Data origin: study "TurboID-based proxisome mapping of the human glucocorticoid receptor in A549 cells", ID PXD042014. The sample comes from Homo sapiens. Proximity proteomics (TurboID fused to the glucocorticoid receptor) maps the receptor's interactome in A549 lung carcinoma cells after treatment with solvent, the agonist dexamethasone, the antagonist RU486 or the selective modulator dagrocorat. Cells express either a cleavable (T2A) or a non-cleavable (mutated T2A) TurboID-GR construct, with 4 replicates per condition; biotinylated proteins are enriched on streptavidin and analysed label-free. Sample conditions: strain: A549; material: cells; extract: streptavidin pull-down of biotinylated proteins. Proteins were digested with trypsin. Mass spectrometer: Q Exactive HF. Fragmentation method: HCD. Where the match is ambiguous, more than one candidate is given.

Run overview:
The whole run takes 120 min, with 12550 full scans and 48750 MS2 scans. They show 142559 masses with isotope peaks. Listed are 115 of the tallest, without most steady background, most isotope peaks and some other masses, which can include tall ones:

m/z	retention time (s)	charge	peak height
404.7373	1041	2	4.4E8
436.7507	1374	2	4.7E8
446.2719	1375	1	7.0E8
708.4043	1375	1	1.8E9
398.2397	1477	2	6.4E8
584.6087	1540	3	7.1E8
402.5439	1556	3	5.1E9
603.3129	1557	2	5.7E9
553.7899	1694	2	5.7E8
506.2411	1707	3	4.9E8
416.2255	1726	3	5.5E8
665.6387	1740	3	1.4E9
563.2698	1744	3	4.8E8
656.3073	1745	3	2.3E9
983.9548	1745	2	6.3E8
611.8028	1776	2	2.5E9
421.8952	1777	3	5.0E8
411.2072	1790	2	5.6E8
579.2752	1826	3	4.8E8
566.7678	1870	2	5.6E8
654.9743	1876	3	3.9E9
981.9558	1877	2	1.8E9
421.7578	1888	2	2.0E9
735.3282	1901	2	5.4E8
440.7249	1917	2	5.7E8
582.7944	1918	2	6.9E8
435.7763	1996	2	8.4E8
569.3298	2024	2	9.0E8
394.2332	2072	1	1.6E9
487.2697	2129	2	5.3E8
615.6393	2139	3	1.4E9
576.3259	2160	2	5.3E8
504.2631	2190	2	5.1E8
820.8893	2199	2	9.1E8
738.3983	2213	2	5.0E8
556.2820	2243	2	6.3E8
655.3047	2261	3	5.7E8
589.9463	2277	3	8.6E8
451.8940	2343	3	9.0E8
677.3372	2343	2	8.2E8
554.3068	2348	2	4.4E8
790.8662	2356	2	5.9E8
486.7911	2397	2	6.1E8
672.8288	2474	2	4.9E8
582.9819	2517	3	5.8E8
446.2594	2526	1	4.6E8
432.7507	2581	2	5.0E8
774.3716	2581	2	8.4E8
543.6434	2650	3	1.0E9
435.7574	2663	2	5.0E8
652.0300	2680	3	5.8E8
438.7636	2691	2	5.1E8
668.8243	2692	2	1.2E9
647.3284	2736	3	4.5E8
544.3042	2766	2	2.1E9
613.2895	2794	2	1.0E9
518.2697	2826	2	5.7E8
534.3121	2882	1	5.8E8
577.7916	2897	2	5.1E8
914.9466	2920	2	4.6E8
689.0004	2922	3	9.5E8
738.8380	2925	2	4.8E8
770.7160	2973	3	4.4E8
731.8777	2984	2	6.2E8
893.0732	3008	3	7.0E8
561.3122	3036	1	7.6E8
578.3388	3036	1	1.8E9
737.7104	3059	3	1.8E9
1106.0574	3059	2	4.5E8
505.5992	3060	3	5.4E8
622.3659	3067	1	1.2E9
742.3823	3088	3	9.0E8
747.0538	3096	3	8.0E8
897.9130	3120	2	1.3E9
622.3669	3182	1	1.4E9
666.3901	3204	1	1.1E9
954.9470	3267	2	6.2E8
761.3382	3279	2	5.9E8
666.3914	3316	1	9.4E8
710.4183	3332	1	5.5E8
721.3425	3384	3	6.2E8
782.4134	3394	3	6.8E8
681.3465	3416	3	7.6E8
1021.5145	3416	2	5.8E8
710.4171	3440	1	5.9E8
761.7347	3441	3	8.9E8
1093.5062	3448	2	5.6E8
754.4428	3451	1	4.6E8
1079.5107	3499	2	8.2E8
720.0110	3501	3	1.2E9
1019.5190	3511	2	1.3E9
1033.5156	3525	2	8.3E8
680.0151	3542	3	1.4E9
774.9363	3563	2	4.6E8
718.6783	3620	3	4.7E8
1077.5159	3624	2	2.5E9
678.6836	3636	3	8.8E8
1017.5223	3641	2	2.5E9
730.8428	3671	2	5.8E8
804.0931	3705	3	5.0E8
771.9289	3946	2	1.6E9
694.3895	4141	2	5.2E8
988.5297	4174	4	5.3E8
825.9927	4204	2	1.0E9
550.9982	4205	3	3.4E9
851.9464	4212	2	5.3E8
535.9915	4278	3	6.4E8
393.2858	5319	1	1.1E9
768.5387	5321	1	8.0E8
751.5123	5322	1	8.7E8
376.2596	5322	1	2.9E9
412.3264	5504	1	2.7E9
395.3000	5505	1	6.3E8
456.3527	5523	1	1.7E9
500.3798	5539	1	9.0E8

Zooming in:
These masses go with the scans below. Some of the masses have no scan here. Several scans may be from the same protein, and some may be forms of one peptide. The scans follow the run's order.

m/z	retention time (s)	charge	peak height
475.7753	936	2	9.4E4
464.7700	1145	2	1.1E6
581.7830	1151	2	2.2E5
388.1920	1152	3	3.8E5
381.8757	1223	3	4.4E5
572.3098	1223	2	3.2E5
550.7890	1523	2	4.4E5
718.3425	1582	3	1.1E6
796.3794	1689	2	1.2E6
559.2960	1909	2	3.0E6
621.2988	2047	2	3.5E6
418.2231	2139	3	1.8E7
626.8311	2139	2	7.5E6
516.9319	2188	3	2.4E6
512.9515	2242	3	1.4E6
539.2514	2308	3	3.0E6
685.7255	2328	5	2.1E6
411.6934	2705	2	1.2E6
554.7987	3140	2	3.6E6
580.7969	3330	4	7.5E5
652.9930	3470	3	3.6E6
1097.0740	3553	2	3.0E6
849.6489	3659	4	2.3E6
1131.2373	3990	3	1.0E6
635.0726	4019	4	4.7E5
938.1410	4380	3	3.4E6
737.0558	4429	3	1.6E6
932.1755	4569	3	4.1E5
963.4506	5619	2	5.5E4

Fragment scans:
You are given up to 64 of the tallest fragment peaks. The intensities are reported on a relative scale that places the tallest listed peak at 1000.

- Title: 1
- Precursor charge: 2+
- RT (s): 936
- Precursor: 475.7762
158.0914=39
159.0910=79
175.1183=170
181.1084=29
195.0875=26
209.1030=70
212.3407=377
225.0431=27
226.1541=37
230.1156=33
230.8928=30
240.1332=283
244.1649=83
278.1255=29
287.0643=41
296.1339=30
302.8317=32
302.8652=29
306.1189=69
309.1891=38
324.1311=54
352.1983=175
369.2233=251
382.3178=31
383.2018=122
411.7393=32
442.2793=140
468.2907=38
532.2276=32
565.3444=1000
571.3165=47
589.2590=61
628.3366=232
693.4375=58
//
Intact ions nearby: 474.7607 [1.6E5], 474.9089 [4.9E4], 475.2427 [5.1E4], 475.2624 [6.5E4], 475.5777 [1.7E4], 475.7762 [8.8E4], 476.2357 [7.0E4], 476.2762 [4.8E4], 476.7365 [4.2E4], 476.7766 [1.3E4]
Interpretation: GAEKPVPPR
Match confidence: 0.99
Fragment annotation: 158.0914 (y1-NH3), 175.1183 (y1), 226.1541 (internal-KP), 230.1156 (a3), 352.1983 (y3-NH3), 369.2233 (y3), 411.7393 (y7^2), 468.2907 (y4), 565.3444 (y5), 693.4375 (y6)

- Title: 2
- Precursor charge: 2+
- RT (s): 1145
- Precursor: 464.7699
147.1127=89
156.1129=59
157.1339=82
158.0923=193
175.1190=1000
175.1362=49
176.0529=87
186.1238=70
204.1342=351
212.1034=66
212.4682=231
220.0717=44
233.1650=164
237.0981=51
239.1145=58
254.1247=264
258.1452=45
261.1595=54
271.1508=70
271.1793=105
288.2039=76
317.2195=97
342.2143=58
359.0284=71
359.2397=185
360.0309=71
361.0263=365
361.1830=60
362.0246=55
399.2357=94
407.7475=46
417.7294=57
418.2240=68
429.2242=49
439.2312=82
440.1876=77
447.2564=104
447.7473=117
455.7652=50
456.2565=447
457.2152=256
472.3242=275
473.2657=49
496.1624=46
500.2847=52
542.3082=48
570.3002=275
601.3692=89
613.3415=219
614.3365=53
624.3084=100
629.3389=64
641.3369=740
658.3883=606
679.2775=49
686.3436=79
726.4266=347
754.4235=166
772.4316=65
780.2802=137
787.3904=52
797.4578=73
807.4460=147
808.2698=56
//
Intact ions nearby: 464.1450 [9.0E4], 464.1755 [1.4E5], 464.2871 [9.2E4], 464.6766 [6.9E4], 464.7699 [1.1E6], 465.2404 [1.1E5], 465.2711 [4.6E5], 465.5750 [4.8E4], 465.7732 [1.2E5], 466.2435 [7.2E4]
Interpretation: RNGEALIR
Match confidence: 0.65
Next best: RNGELAIR (0.30)
Two adjacent residues could be the other way round.
Fragment annotation under the best match: 158.0923 (y1-NH3), 175.1190 (y1), 254.1247 (b2-NH3), 271.1508 (b2), 271.1793 (y2-NH3), 288.2039 (y2), 440.1876 (b4-NH3), 455.7652 (parent-H2O^2), 456.2565 (parent-NH3^2), 457.2152 (b4), 472.3242 (y4), 601.3692 (y5), 613.3415 (a6), 624.3084 (b6-NH3), 641.3369 (b6), 658.3883 (y6), 726.4266 (a7), 754.4235 (b7), 772.4316 (y7)

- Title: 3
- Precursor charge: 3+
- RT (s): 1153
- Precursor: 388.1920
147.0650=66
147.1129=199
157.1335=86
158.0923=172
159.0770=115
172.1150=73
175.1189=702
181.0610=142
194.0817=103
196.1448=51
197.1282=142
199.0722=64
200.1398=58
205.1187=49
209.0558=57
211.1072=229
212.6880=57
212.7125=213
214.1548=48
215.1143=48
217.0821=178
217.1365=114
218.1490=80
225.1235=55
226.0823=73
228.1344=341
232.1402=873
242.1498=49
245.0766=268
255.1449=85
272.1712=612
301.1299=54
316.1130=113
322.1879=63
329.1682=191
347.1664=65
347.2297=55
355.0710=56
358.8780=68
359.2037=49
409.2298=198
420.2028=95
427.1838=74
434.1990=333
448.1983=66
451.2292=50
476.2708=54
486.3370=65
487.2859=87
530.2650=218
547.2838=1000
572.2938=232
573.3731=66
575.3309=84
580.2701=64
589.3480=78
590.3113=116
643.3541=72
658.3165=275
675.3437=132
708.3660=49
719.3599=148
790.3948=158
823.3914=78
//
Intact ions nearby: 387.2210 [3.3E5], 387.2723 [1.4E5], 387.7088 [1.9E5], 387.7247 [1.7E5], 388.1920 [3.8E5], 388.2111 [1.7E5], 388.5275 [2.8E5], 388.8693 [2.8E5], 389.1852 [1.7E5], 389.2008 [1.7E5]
Interpretation: KDEAFYHPR
Match confidence: 0.99
Fragment annotation: 158.0923 (y1-NH3), 175.1189 (y1), 205.1187 (y3^2), 255.1449 (y2-NH3), 272.1712 (y2), 316.1130 (internal-DEA), 409.2298 (y3), 427.1838 (b4-NH3), 448.1983 (internal-FYH), 572.2938 (y4), 719.3599 (y5), 790.3948 (y6)

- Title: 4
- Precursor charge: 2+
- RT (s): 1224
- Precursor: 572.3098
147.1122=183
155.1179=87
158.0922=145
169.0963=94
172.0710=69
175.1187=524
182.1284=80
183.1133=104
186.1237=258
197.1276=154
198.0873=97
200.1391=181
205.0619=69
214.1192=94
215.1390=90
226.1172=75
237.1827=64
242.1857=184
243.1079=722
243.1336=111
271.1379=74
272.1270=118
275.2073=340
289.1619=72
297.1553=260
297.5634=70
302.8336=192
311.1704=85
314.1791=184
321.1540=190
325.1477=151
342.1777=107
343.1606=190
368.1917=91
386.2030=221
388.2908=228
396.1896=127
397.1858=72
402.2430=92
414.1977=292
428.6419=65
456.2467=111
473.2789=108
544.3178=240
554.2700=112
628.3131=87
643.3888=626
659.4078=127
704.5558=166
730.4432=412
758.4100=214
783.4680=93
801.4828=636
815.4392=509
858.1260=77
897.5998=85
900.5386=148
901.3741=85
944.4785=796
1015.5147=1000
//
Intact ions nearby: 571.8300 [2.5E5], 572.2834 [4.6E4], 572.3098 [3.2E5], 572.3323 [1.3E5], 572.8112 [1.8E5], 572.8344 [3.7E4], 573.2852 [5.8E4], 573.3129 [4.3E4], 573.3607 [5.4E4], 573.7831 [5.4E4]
Interpretation: KAEGSPNQGKK
Match confidence: 0.98
Fragment annotation: 147.1122 (y1), 182.1284 (b2-H2O), 183.1133 (b2-NH3), 200.1391 (b2), 275.2073 (y2), 311.1704 (b3-H2O), 314.1791 (internal-QGK), 368.1917 (b4-H2O), 386.2030 (b4), 397.1858 (internal-PNQG), 758.4100 (y7), 815.4392 (y8), 944.4785 (y9), 1015.5147 (y10)

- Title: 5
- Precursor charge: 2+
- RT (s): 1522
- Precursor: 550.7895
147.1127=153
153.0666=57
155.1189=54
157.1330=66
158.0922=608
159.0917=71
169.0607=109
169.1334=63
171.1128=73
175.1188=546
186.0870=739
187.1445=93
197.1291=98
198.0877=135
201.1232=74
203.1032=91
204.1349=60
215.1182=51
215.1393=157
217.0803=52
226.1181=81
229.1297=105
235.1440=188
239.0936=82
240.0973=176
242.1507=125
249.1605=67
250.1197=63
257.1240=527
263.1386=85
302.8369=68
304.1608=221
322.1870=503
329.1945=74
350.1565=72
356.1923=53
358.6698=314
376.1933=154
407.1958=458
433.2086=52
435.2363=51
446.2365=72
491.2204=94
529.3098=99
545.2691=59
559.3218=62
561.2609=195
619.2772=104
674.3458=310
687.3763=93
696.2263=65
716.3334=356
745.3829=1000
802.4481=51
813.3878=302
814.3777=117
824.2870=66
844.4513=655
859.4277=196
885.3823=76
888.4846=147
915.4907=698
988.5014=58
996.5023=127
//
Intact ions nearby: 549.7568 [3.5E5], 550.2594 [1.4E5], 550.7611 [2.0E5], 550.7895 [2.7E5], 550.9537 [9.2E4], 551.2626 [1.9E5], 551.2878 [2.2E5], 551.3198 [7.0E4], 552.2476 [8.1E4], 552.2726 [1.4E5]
Interpretation: NAAVALQEER
Match confidence: 0.99
Fragment annotation: 158.0922 (a2), 169.0607 (b2-NH3), 171.1128 (internal-AV), 175.1188 (y1), 186.0870 (b2), 229.1297 (a3), 240.0973 (b3-NH3), 242.1507 (internal-LQ), 257.1240 (b3), 304.1608 (y2), 356.1923 (b4), 561.2609 (y4), 674.3458 (y5), 745.3829 (y6), 844.4513 (y7), 915.4907 (y8)

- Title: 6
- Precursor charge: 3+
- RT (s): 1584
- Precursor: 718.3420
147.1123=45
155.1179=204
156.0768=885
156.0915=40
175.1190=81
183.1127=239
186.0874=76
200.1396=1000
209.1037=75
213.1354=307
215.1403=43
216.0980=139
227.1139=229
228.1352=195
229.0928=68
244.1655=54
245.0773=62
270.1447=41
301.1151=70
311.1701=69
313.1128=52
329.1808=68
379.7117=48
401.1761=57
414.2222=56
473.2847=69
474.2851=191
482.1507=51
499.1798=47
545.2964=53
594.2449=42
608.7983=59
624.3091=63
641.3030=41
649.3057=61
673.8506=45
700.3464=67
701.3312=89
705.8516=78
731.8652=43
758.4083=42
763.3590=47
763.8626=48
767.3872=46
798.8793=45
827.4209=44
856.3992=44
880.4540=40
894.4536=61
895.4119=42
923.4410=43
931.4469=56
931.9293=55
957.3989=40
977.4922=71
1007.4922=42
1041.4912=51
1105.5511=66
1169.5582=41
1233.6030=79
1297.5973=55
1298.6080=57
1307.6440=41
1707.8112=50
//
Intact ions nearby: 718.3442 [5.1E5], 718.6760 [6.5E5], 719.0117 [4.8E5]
Interpretation: NITNNADIQQM(ox)NRPSNVAH
Match confidence: 0.99
Fragment annotation: 156.0768 (y1), 186.0874 (internal-NA), 200.1396 (a2), 209.1037 (y2-H2O), 215.1403 (internal-IT), 216.0980 (internal-TN), 227.1139 (y2), 228.1352 (b2), 229.0928 (internal-NN), 301.1151 (internal-NAD), 311.1701 (b3-H2O), 329.1808 (b3), 401.1761 (internal-TNNA), 624.3091 (y6), 649.3057 (y11^2), 673.8506 (y12-CH4SO^2), 705.8516 (y12^2), 763.3590 (y13^2), 763.8626 (y13^2 13C), 798.8793 (y14^2), 894.4536 (y8), 977.4922 (y9-CH4SO), 1041.4912 (y9), 1105.5511 (y10-CH4SO), 1169.5582 (y10), 1233.6030 (y11-CH4SO), 1297.5973 (y11), 1298.6080 (y11 13C)

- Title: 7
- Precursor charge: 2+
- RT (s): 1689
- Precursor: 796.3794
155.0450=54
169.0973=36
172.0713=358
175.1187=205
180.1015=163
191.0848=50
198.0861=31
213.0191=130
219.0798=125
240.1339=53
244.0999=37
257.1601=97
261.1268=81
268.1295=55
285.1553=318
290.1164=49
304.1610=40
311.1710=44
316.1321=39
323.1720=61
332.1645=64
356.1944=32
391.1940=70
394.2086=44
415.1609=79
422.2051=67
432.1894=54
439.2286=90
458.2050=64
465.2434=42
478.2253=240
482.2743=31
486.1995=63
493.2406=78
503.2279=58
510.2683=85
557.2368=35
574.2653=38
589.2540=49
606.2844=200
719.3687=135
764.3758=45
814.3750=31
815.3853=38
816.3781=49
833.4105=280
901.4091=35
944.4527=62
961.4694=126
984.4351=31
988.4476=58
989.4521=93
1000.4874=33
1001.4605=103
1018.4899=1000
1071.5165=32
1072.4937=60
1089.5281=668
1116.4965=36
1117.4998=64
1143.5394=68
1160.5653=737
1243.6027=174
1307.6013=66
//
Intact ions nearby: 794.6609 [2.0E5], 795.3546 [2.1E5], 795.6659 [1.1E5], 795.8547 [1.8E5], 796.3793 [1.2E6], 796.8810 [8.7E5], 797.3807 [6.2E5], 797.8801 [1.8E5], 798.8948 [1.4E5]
Interpretation: GNLM(ox)AAGQNLQSSER
Match confidence: 0.99
Fragment annotation: 155.0450 (b2-NH3), 172.0713 (b2), 175.1187 (y1), 191.0848 (internal-M(ox)A-CO), 219.0798 (internal-M(ox)A), 257.1601 (a3), 261.1268 (internal-LM(ox)), 268.1295 (b3-NH3), 285.1553 (b3), 290.1164 (internal-M(ox)AA), 304.1610 (y2), 332.1645 (internal-LM(ox)A), 356.1944 (internal-QNL), 391.1940 (y3), 415.1609 (b4-NH3), 432.1894 (b4), 439.2286 (b5-CH4SO), 478.2253 (y4), 486.1995 (b5-NH3), 503.2279 (b5), 510.2683 (b6-CH4SO), 557.2368 (b6-NH3), 574.2653 (b6), 589.2540 (y5-NH3), 606.2844 (y5), 719.3687 (y6), 764.3758 (parent-CH4SO^2), 816.3781 (y7-NH3), 833.4105 (y7), 961.4694 (y8), 1000.4874 (y9-H2O), 1001.4605 (y9-NH3), 1018.4899 (y9), 1071.5165 (y10-H2O), 1072.4937 (y10-NH3), 1089.5281 (y10), 1143.5394 (y11-NH3), 1160.5653 (y11), 1243.6027 (y12-CH4SO), 1307.6013 (y12)

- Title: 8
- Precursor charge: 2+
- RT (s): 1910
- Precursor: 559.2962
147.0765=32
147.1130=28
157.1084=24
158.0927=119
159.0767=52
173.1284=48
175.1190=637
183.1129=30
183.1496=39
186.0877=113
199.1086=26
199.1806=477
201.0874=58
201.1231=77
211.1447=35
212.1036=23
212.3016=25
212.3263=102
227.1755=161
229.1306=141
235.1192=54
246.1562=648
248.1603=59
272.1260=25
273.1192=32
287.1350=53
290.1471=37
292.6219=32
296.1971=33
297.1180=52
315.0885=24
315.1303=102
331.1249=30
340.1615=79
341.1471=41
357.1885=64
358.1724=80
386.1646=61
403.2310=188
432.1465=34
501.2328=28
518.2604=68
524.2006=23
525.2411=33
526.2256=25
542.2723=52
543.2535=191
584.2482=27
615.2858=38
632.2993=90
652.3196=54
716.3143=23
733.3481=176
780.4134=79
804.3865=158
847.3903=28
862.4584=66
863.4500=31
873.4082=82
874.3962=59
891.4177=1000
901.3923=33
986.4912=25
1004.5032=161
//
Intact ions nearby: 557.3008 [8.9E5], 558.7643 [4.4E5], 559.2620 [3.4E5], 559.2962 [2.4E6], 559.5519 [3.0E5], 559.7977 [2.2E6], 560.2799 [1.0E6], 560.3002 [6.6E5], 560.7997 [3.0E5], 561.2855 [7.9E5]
Interpretation: ILSATNDLDR
Match confidence: 0.99
Fragment annotation: 157.1084 (y1-H2O), 158.0927 (y1-NH3), 159.0767 (internal-SA), 173.1284 (internal-LS-CO), 175.1190 (y1), 183.1129 (internal-LS-H2O), 199.1806 (a2), 201.1231 (internal-LS), 227.1755 (b2), 273.1192 (y2-NH3), 287.1350 (internal-ATN), 290.1471 (y2), 296.1971 (b3-H2O), 331.1249 (internal-TND), 358.1724 (y6-H2O^2), 403.2310 (y3), 501.2328 (y4-NH3), 518.2604 (y4), 632.2993 (y5), 733.3481 (y6), 804.3865 (y7), 873.4082 (y8-H2O), 874.3962 (y8-NH3), 891.4177 (y8), 986.4912 (y9-H2O), 1004.5032 (y9)

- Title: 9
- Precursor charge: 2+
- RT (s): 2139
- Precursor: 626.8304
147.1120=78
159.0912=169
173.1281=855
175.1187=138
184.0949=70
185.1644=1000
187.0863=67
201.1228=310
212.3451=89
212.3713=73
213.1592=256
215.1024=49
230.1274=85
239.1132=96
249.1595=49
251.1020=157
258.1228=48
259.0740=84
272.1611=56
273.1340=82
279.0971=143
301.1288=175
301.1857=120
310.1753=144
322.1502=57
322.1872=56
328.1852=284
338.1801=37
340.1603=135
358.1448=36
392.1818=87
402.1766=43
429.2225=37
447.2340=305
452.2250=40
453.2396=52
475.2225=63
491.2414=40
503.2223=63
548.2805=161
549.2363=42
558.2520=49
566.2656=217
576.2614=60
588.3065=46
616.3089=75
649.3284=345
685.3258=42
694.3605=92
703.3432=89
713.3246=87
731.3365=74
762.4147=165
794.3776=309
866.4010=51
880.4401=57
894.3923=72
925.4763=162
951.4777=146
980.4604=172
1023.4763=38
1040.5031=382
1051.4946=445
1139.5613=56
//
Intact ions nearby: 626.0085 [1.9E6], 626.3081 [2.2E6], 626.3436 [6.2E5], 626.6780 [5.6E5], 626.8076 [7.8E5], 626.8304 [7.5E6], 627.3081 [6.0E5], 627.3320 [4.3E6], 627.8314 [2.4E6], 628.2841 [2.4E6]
Interpretation: LVDYITTHYK
Match confidence: 0.99
Fragment annotation: 147.1120 (y1), 185.1644 (a2), 213.1592 (b2), 310.1753 (y2), 322.1502 (internal-TTH-H2O), 328.1852 (b3), 340.1603 (internal-TTH), 392.1818 (internal-DYI), 402.1766 (internal-THY), 429.2225 (y3-H2O), 447.2340 (y3), 503.2223 (internal-TTHY), 548.2805 (y4), 649.3284 (y5), 762.4147 (y6), 925.4763 (y7), 1023.4763 (y8-NH3), 1040.5031 (y8), 1139.5613 (y9)

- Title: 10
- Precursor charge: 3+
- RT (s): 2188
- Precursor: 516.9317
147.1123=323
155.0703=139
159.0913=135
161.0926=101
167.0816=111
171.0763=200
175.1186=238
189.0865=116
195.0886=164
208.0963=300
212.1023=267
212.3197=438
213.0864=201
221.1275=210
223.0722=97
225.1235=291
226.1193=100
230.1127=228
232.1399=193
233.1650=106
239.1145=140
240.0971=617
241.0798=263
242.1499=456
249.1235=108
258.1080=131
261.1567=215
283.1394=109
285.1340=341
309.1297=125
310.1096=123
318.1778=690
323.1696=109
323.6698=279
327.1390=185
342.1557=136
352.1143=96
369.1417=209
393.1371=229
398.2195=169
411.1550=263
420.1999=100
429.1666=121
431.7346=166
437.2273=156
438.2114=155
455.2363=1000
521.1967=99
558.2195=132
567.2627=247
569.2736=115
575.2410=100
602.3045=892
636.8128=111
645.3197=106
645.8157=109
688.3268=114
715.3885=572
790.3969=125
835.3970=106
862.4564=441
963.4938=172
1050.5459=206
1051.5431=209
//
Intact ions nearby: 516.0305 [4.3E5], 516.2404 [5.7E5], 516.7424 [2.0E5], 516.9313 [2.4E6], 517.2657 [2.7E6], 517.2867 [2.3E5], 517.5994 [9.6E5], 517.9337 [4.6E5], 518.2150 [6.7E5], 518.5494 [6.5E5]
Interpretation: LQQESTFLFHGNK
Match confidence: 0.99
Fragment annotation: 147.1123 (y1), 225.1235 (b2-NH3), 242.1499 (b2), 261.1567 (y2), 309.1297 (internal-HGN), 318.1778 (y3), 342.1557 (internal-FHG), 398.2195 (internal-LFH), 431.7346 (y7^2), 437.2273 (y4-H2O), 438.2114 (y4-NH3), 455.2363 (y4), 602.3045 (y5), 645.3197 (y11-H2O^2), 645.8157 (y11-NH3^2), 715.3885 (y6), 862.4564 (y7), 963.4938 (y8), 1050.5459 (y9), 1051.5431 (y9 13C)

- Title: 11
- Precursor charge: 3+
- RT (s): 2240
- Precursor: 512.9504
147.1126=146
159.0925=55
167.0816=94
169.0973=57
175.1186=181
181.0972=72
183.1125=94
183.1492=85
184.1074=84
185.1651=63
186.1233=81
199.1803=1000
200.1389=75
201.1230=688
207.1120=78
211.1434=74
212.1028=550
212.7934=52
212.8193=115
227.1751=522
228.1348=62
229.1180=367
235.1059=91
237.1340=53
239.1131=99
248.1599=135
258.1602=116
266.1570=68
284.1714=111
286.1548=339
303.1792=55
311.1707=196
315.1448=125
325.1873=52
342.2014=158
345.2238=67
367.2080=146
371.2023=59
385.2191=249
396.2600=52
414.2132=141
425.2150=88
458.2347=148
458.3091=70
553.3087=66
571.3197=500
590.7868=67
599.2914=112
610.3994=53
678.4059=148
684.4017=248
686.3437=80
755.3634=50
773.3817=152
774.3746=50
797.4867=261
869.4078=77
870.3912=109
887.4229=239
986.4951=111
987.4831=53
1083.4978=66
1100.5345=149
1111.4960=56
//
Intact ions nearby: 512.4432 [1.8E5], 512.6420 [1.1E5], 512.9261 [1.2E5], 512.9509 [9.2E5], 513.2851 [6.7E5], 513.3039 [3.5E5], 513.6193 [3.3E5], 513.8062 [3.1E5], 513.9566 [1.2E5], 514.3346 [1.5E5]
Interpretation: IILPNVNSDSVHTK
Match confidence: 0.99
Fragment annotation: 147.1126 (y1), 183.1492 (internal-LP-CO), 184.1074 (y3-H2O^2), 199.1803 (a2), 211.1434 (internal-LP), 212.1028 (internal-PN), 227.1751 (b2), 237.1340 (internal-VH), 239.1131 (internal-HT), 248.1599 (y2), 311.1707 (internal-PNV), 325.1873 (internal-LPN), 367.2080 (y3-H2O), 385.2191 (y3), 425.2150 (internal-PNVN), 553.3087 (y5-H2O), 571.3197 (y5), 590.7868 (y11-NH3^2), 599.2914 (y11^2), 686.3437 (y6), 755.3634 (y7-H2O), 773.3817 (y7), 869.4078 (y8-H2O), 870.3912 (y8-NH3), 887.4229 (y8), 986.4951 (y9), 1083.4978 (y10-NH3), 1100.5345 (y10)

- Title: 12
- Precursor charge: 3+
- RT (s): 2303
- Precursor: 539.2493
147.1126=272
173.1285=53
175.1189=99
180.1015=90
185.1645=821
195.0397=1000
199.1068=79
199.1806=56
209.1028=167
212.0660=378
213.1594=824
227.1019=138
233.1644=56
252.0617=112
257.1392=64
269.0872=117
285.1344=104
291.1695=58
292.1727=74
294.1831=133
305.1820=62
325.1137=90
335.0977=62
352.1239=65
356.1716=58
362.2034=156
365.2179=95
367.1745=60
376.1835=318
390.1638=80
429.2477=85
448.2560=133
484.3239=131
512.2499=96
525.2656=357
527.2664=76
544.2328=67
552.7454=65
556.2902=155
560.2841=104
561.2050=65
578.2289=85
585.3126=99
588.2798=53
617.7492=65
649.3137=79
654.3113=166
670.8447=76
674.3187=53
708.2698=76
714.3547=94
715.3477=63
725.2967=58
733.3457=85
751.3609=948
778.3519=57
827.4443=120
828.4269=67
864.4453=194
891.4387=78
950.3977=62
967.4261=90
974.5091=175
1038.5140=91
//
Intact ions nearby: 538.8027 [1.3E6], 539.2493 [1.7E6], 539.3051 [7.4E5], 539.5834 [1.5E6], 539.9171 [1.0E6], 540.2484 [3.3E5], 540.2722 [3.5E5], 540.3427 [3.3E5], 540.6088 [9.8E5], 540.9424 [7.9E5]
Interpretation: NN(-nh3)GTAHFLEHM(ox)AFK
Match confidence: 0.35
Next best: N(-nh3)NGTAHFLEHM(ox)AFK (0.35)
These differ only in where the modification sits.
Fragment annotation under the best match: 147.1126 (y1), 195.0397 (b2-NH3), 209.1028 (internal-AH), 212.0660 (b2), 252.0617 (b3-NH3), 257.1392 (internal-HF-CO), 269.0872 (b3), 285.1344 (internal-HF), 294.1831 (y2), 352.1239 (b4-H2O), 356.1716 (internal-AHF), 365.2179 (y3), 367.1745 (internal-GTAH), 448.2560 (y4-CH4SO), 512.2499 (y4), 544.2328 (b10-NH3^2), 552.7454 (b10^2), 556.2902 (y9-CH4SO^2), 561.2050 (b6-NH3), 578.2289 (b6), 585.3126 (y5-CH4SO), 588.2798 (y9^2), 617.7492 (b11-NH3^2), 649.3137 (y5), 674.3187 (y11^2), 708.2698 (b7-NH3), 714.3547 (y6-CH4SO), 725.2967 (b7), 751.3609 (y13^2), 778.3519 (y6), 827.4443 (y7-CH4SO), 891.4387 (y7), 950.3977 (b9-NH3), 967.4261 (b9), 974.5091 (y8-CH4SO), 1038.5140 (y8)

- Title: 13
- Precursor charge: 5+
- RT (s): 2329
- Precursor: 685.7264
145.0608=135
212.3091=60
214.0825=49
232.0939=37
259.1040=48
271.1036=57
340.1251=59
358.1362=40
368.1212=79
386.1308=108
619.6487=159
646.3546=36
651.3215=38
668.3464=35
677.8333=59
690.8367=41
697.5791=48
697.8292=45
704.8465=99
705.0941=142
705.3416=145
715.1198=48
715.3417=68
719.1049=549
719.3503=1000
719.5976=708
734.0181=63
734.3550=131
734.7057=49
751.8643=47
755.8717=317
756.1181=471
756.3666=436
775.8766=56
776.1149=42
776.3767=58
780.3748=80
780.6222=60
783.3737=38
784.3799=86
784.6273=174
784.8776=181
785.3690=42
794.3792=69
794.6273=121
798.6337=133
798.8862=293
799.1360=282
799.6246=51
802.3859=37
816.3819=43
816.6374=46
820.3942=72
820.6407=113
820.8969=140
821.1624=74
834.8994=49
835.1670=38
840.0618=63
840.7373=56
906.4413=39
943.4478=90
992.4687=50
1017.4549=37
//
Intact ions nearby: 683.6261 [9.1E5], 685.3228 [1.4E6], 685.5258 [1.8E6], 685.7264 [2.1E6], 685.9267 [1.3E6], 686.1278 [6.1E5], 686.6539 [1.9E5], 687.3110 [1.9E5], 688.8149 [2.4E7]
Interpretation: not identified

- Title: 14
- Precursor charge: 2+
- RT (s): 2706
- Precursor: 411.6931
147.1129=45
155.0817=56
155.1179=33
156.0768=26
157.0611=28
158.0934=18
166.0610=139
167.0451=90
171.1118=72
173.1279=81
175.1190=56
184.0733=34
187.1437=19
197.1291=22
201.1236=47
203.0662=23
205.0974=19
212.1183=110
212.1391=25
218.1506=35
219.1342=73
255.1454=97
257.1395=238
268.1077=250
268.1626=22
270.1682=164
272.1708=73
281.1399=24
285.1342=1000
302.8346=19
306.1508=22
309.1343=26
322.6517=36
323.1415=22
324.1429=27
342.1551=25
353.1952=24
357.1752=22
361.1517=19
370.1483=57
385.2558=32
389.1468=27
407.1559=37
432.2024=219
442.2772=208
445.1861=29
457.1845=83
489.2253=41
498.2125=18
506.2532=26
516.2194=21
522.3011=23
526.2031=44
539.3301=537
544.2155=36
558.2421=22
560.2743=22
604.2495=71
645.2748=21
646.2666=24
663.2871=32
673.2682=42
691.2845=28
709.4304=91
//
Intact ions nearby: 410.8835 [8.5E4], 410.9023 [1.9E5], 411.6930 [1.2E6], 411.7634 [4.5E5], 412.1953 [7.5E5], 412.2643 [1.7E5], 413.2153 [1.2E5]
Interpretation: FHFGDSL
Match confidence: 0.95
Fragment annotation: 201.1236 (y2-H2O), 219.1342 (y2), 257.1395 (a2), 285.1342 (b2), 342.1551 (internal-HFG), 407.1559 (internal-FGDS), 432.2024 (b3), 457.1845 (internal-HFGD), 489.2253 (b4), 604.2495 (b5), 663.2871 (a6), 673.2682 (b6-H2O), 691.2845 (b6)

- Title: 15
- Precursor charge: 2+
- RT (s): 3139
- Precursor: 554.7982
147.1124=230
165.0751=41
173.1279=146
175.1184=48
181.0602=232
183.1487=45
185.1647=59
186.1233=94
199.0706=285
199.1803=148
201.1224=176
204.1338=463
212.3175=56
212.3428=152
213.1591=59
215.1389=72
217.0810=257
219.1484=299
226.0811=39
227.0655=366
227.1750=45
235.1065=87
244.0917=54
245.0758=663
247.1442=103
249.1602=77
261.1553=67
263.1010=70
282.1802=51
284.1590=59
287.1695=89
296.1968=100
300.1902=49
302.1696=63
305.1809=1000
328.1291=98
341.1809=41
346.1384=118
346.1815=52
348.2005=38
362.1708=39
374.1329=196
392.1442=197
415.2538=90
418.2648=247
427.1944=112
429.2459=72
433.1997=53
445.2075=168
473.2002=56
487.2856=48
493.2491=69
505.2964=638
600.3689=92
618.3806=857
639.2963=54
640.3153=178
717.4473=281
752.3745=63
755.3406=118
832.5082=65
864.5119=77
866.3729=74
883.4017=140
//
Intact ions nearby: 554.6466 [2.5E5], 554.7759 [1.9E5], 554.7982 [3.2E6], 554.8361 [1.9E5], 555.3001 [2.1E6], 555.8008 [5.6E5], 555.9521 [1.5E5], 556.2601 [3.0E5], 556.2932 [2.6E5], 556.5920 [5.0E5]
Interpretation: EDFVLSITGK
Match confidence: 0.95
Fragment annotation: 147.1124 (y1), 173.1279 (internal-LS-CO), 185.1647 (internal-VL-CO), 186.1233 (y2-H2O), 201.1224 (internal-LS), 204.1338 (y2), 213.1591 (internal-VL), 215.1389 (internal-IT), 217.0810 (a2), 219.1484 (internal-FV-CO), 227.0655 (b2-H2O), 235.1065 (internal-DF-CO), 245.0758 (b2), 247.1442 (internal-FV), 263.1010 (internal-DF), 282.1802 (internal-VLS-H2O), 284.1590 (internal-SIT-H2O), 287.1695 (y3-H2O), 300.1902 (internal-VLS), 302.1696 (internal-SIT), 305.1809 (y3), 362.1708 (internal-DFV), 374.1329 (b3-H2O), 392.1442 (b3), 415.2538 (internal-LSIT), 418.2648 (y4), 473.2002 (b4-H2O), 487.2856 (y5-H2O), 505.2964 (y5), 600.3689 (y6-H2O), 618.3806 (y6), 717.4473 (y7), 864.5119 (y8)
Likely co-fragmented peptide: LLQDFFNGR (2+), giving 175.1184 (y1), 227.1750 (b2), 346.1815 (y3), 493.2491 (y4), 640.3153 (y5), 755.3406 (y6), 883.4017 (y7)

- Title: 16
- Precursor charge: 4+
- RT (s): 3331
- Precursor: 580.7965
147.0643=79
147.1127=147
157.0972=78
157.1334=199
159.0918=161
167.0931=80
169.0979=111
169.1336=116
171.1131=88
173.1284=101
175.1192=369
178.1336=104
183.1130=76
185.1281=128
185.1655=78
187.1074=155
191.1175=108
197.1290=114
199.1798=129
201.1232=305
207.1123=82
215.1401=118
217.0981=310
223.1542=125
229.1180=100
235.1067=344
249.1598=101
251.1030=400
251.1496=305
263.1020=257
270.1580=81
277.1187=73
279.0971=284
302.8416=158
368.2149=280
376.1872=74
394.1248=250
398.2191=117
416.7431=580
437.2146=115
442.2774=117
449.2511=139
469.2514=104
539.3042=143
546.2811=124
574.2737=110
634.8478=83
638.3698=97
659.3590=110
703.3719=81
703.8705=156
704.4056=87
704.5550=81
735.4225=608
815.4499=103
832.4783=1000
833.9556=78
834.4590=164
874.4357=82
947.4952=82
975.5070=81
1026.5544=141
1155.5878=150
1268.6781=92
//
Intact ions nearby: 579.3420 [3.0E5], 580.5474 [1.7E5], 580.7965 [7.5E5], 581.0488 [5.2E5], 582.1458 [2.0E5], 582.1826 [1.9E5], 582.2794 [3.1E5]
Interpretation: FDYDLFLHLEGHPPVNHLR with an M+1 precursor
Match confidence: 0.99
Fragment annotation: 169.1336 (internal-PV-CO), 175.1192 (y1), 197.1290 (internal-PV), 201.1232 (internal-DL-CO), 223.1542 (internal-LH-CO), 229.1180 (internal-DL), 235.1067 (a2), 251.1030 (internal-DY-CO), 251.1496 (internal-LH), 263.1020 (b2), 270.1580 (y4^2), 279.0971 (internal-DY), 368.2149 (y6^2), 376.1872 (internal-DLF), 394.1248 (internal-DYD), 398.2191 (internal-FLH), 416.7431 (y7^2), 437.2146 (internal-HLEG), 469.2514 (y12^3), 539.3042 (y4), 634.8478 (y11^2), 638.3698 (y5), 703.3719 (y12^2), 703.8705 (y12^2 13C), 735.4225 (y6), 815.4499 (y7-NH3), 832.4783 (y7), 947.4952 (y16^2), 1026.5544 (y9), 1155.5878 (y10), 1268.6781 (y11)

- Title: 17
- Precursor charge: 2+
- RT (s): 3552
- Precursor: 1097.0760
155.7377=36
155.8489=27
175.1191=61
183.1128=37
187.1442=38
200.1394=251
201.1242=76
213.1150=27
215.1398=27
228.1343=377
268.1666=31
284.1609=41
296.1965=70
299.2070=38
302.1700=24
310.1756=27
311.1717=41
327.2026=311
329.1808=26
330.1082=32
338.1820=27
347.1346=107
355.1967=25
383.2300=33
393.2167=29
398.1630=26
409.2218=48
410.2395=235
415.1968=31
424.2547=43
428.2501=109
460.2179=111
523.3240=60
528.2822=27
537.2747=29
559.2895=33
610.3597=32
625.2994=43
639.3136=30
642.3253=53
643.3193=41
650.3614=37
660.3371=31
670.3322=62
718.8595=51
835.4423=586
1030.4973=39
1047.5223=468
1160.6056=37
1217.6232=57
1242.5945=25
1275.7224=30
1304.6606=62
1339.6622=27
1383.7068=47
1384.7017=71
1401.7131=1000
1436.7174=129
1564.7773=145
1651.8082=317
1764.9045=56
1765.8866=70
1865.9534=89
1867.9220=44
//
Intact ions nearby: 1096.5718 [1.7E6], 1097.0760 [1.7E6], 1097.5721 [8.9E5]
Interpretation: no peptide assigned

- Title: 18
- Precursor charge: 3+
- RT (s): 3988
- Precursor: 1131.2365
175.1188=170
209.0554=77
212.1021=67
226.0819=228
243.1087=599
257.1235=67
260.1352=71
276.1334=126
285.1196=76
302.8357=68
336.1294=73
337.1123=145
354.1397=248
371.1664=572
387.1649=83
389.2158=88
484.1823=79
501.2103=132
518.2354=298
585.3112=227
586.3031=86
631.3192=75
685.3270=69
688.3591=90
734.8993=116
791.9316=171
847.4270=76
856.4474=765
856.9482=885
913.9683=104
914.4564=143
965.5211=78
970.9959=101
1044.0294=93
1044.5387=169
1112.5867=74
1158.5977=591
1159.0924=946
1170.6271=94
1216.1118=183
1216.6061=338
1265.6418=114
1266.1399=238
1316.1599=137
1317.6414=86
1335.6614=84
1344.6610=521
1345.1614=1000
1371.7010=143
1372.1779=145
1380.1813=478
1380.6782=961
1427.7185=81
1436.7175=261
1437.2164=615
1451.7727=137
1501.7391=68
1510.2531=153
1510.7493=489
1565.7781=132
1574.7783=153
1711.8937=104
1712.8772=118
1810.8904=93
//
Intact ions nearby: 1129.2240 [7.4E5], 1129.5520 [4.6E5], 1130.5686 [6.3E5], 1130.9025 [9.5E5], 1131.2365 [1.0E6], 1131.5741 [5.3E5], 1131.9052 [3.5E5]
Interpretation: none found

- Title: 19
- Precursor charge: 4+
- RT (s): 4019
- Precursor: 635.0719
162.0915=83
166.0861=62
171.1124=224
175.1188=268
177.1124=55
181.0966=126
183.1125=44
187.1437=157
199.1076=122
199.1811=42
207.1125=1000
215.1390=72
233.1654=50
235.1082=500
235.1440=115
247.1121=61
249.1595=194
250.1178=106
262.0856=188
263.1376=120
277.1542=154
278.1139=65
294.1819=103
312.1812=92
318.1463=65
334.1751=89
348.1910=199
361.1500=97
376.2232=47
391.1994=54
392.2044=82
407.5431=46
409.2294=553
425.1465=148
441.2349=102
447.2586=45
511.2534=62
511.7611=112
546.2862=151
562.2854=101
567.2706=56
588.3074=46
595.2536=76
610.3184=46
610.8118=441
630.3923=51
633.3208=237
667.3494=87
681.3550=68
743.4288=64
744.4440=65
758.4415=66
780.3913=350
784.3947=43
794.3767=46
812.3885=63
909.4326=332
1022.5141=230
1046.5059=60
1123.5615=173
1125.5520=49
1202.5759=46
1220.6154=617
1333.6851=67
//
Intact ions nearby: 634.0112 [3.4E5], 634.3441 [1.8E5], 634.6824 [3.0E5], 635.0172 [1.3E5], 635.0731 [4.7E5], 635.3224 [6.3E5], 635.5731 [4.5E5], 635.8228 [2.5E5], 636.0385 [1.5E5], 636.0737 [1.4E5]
Interpretation: SFIYVAVM(ox)NYLPTLEFSHPHR
Match confidence: 0.99
Fragment annotation: 171.1124 (internal-VA), 175.1188 (y1), 181.0966 (internal-PT-H2O), 187.1437 (internal-TL-CO), 199.1076 (internal-PT), 207.1125 (a2), 215.1390 (internal-TL), 235.1082 (b2), 235.1440 (internal-YV-CO), 247.1121 (internal-VM(ox)), 249.1595 (internal-IY-CO), 250.1178 (internal-NY-CO), 262.0856 (internal-M(ox)N), 263.1376 (internal-YV), 277.1542 (internal-IY), 278.1139 (internal-NY), 312.1812 (y2), 318.1463 (internal-AVM(ox)), 334.1751 (internal-YVA), 348.1910 (b3), 376.2232 (internal-IYV), 391.1994 (internal-NYL), 392.2044 (y3-NH3), 407.5431 (y10^3), 409.2294 (y3), 425.1465 (internal-M(ox)NY), 441.2349 (internal-PTLE), 447.2586 (internal-IYVA), 511.2534 (b4), 511.7611 (y8^2), 546.2862 (y4), 562.2854 (y9^2), 610.3184 (b5), 610.8118 (y10^2), 633.3208 (y5), 667.3494 (y11^2), 681.3550 (b6), 780.3913 (y6), 909.4326 (y7), 1022.5141 (y8), 1123.5615 (y9), 1220.6154 (y10)

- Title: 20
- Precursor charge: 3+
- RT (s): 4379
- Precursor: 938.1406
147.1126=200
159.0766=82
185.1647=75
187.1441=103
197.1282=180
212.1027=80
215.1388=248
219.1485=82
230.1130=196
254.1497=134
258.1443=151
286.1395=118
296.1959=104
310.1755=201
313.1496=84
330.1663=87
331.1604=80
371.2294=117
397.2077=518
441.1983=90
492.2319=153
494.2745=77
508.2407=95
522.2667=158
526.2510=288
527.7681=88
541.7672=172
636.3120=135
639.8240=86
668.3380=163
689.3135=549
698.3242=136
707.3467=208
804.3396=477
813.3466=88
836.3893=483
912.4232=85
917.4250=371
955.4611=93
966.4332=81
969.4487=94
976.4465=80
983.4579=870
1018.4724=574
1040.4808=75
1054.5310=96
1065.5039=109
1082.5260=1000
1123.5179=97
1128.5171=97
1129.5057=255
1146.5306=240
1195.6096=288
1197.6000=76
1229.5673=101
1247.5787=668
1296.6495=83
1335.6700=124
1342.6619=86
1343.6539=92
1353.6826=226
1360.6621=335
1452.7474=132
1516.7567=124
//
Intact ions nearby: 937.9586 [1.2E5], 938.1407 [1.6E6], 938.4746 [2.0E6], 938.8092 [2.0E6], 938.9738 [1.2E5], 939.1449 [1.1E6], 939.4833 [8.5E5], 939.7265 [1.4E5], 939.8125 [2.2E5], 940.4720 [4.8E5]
Interpretation: GIDVHNAEFVLTGVLTQTLDYESYK
Match confidence: 0.99
Fragment annotation: 147.1126 (y1), 159.0766 (internal-TG), 187.1441 (internal-LT-CO), 197.1282 (internal-LT-H2O), 212.1027 (internal-TQ-H2O), 215.1388 (internal-LT), 230.1130 (internal-TQ), 258.1443 (a3), 286.1395 (b3), 310.1755 (y2), 313.1496 (internal-TQT-H2O), 330.1663 (internal-TLD), 331.1604 (internal-TQT), 371.2294 (internal-VLTG), 397.2077 (y3), 492.2319 (b9^2), 494.2745 (a5), 508.2407 (y4-H2O), 522.2667 (b5), 526.2510 (y4), 541.7672 (b10^2), 636.3120 (b6), 639.8240 (b12-H2O^2), 668.3380 (b13-H2O^2), 689.3135 (y5), 707.3467 (b7), 804.3396 (y6), 836.3893 (b8), 917.4250 (y7), 955.4611 (a9), 966.4332 (b9-NH3), 983.4579 (b9), 1018.4724 (y8), 1054.5310 (a10), 1065.5039 (b10-NH3), 1082.5260 (b10), 1128.5171 (y9-H2O), 1129.5057 (y9-NH3), 1146.5306 (y9), 1195.6096 (b11), 1229.5673 (y10-H2O), 1247.5787 (y10), 1296.6495 (b12), 1335.6700 (b13-H2O), 1342.6619 (y11-H2O), 1343.6539 (y11-H2O 13C), 1353.6826 (b13), 1360.6621 (y11), 1452.7474 (b14), 1516.7567 (y13)

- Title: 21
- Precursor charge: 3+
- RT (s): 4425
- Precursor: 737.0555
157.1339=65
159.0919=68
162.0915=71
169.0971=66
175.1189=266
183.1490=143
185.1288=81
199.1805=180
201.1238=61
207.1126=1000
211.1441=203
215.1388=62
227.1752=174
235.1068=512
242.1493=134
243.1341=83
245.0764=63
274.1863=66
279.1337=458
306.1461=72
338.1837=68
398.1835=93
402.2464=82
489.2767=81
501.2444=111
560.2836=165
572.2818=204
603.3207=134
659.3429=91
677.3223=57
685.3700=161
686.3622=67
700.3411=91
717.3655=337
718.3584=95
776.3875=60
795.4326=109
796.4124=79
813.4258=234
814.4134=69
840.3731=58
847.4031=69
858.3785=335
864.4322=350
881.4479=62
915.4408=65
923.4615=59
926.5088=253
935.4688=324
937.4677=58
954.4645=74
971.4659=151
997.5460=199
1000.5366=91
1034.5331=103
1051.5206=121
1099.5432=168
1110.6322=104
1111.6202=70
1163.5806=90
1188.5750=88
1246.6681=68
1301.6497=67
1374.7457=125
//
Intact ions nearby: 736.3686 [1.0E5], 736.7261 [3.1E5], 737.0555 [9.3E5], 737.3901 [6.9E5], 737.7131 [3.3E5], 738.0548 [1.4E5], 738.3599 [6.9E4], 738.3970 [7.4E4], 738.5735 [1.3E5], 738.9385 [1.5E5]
Interpretation: M(ox)LHPDTFIQLALQLAYYR
Match confidence: 0.99
Fragment annotation: 175.1189 (y1), 338.1837 (y2), 398.1835 (b3), 501.2444 (y3), 572.2818 (y4), 685.3700 (y5), 813.4258 (y6), 840.3731 (b7-H2O), 858.3785 (b7), 926.5088 (y7), 971.4659 (b8), 997.5460 (y8), 1110.6322 (y9)

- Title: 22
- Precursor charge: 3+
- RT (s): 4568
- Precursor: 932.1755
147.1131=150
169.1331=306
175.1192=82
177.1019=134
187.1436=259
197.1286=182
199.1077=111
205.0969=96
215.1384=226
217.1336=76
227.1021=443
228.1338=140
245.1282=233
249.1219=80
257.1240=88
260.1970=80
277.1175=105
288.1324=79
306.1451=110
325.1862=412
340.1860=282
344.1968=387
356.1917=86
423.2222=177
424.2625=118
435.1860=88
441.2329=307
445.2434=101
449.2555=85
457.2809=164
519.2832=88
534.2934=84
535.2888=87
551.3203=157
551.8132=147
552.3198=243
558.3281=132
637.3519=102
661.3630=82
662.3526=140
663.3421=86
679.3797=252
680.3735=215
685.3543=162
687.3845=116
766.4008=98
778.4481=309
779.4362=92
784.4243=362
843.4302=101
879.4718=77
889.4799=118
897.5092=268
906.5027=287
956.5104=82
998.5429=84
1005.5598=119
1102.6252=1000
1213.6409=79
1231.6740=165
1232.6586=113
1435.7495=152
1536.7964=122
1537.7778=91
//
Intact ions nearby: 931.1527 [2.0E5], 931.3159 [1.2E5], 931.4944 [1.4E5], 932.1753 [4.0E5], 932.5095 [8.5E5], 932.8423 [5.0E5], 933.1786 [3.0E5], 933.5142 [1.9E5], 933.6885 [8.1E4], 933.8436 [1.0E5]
Interpretation: LTPELTPFVLFTGFEPVQVQQYIK
Match confidence: 0.99
Fragment annotation: 147.1131 (y1), 177.1019 (internal-GF-CO), 187.1436 (a2), 197.1286 (b2-H2O), 199.1077 (internal-TP), 205.0969 (internal-GF), 215.1384 (b2), 217.1336 (internal-PF-CO), 227.1021 (internal-PE), 228.1338 (internal-VQ), 245.1282 (internal-PF), 249.1219 (internal-FT), 257.1240 (internal-QQ), 260.1970 (y2), 277.1175 (internal-FE), 288.1324 (internal-FTG-H2O), 306.1451 (internal-FTG), 325.1862 (internal-PVQ), 340.1860 (y5^2), 344.1968 (internal-PFV), 356.1917 (internal-QVQ), 423.2222 (b4-H2O), 435.1860 (internal-TGFE), 441.2329 (b4), 445.2434 (y7-NH3^2), 457.2809 (internal-PFVL), 534.2934 (y4-NH3), 551.3203 (y4), 551.8132 (y9^2), 637.3519 (b6-H2O), 662.3526 (y5-NH3), 679.3797 (y5), 680.3735 (internal-PVQVQQ), 685.3543 (internal-PELTPF), 778.4481 (y6), 889.4799 (y7-NH3), 906.5027 (y7), 998.5429 (b9), 1005.5598 (y8), 1102.6252 (y9), 1213.6409 (y10-H2O), 1231.6740 (y10), 1435.7495 (y12), 1536.7964 (y13)

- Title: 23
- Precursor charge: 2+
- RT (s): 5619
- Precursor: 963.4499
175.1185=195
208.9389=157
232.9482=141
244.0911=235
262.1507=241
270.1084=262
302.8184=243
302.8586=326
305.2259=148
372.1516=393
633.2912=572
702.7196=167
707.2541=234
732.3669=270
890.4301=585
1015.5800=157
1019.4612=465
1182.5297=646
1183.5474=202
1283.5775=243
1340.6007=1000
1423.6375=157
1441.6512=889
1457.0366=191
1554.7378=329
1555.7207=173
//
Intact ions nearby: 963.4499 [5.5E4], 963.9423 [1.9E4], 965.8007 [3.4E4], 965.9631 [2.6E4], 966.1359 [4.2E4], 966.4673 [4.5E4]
Interpretation: not identified

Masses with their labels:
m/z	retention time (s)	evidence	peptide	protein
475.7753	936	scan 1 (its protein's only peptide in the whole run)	GAEKPVPPR	NEMP1 (rests on one peptide)
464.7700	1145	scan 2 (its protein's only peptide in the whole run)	RNGEALIR (uncertain)	ESRP2, if the peptide is right (rests on one peptide)
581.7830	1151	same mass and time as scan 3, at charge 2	KDEAFYHPR	PAXIP1
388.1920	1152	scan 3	KDEAFYHPR	PAXIP1
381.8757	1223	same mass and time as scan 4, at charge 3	KAEGSPNQGKK	RRBP1
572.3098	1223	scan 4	KAEGSPNQGKK	RRBP1
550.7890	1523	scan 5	NAAVALQEER	ACAD8
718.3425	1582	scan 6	NITNNADIQQM(ox)NRPSNVAH	PAXIP1
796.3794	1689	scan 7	GNLM(ox)AAGQNLQSSER	PAXIP1
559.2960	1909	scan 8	ILSATNDLDR	MED16
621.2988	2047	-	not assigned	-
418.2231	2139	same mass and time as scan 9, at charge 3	LVDYITTHYK	PMPCB
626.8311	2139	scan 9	LVDYITTHYK	PMPCB
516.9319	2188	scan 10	LQQESTFLFHGNK	NUP50
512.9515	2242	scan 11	IILPNVNSDSVHTK	JMJD1C
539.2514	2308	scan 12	NN(-nh3)GTAHFLEHM(ox)AFK (only a guess)	PMPCB, if the peptide is right
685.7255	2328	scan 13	not assigned	-
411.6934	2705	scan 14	FHFGDSL	PMPCB
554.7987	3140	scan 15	EDFVLSITGK	NFIC
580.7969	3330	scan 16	FDYDLFLHLEGHPPVNHLR with an M+1 precursor	MLLT3
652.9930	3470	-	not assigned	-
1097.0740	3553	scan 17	not assigned	-
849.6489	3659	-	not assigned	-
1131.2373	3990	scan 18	not assigned	-
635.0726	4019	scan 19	SFIYVAVM(ox)NYLPTLEFSHPHR	PLD3
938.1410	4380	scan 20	GIDVHNAEFVLTGVLTQTLDYESYK	PAXIP1
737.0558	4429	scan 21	M(ox)LHPDTFIQLALQLAYYR	CROT
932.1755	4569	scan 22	LTPELTPFVLFTGFEPVQVQQYIK	PAXIP1
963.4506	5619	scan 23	not assigned	-

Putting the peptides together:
- Scans 3, 6, 7, 20 and 22: 5 peptides of PAX-interacting protein 1 (PAXIP1, Q6ZW49). These scans cover residues 176-184, 310-324, 340-358, 861-884 and 1043-1067 of its 1069 residues.
- Scans 9 and 14: 2 peptides of Mitochondrial-processing peptidase subunit beta (PMPCB, O75439). These scans cover residues 226-235 and 258-264 of its 489 residues. Scan 12 may belong here too.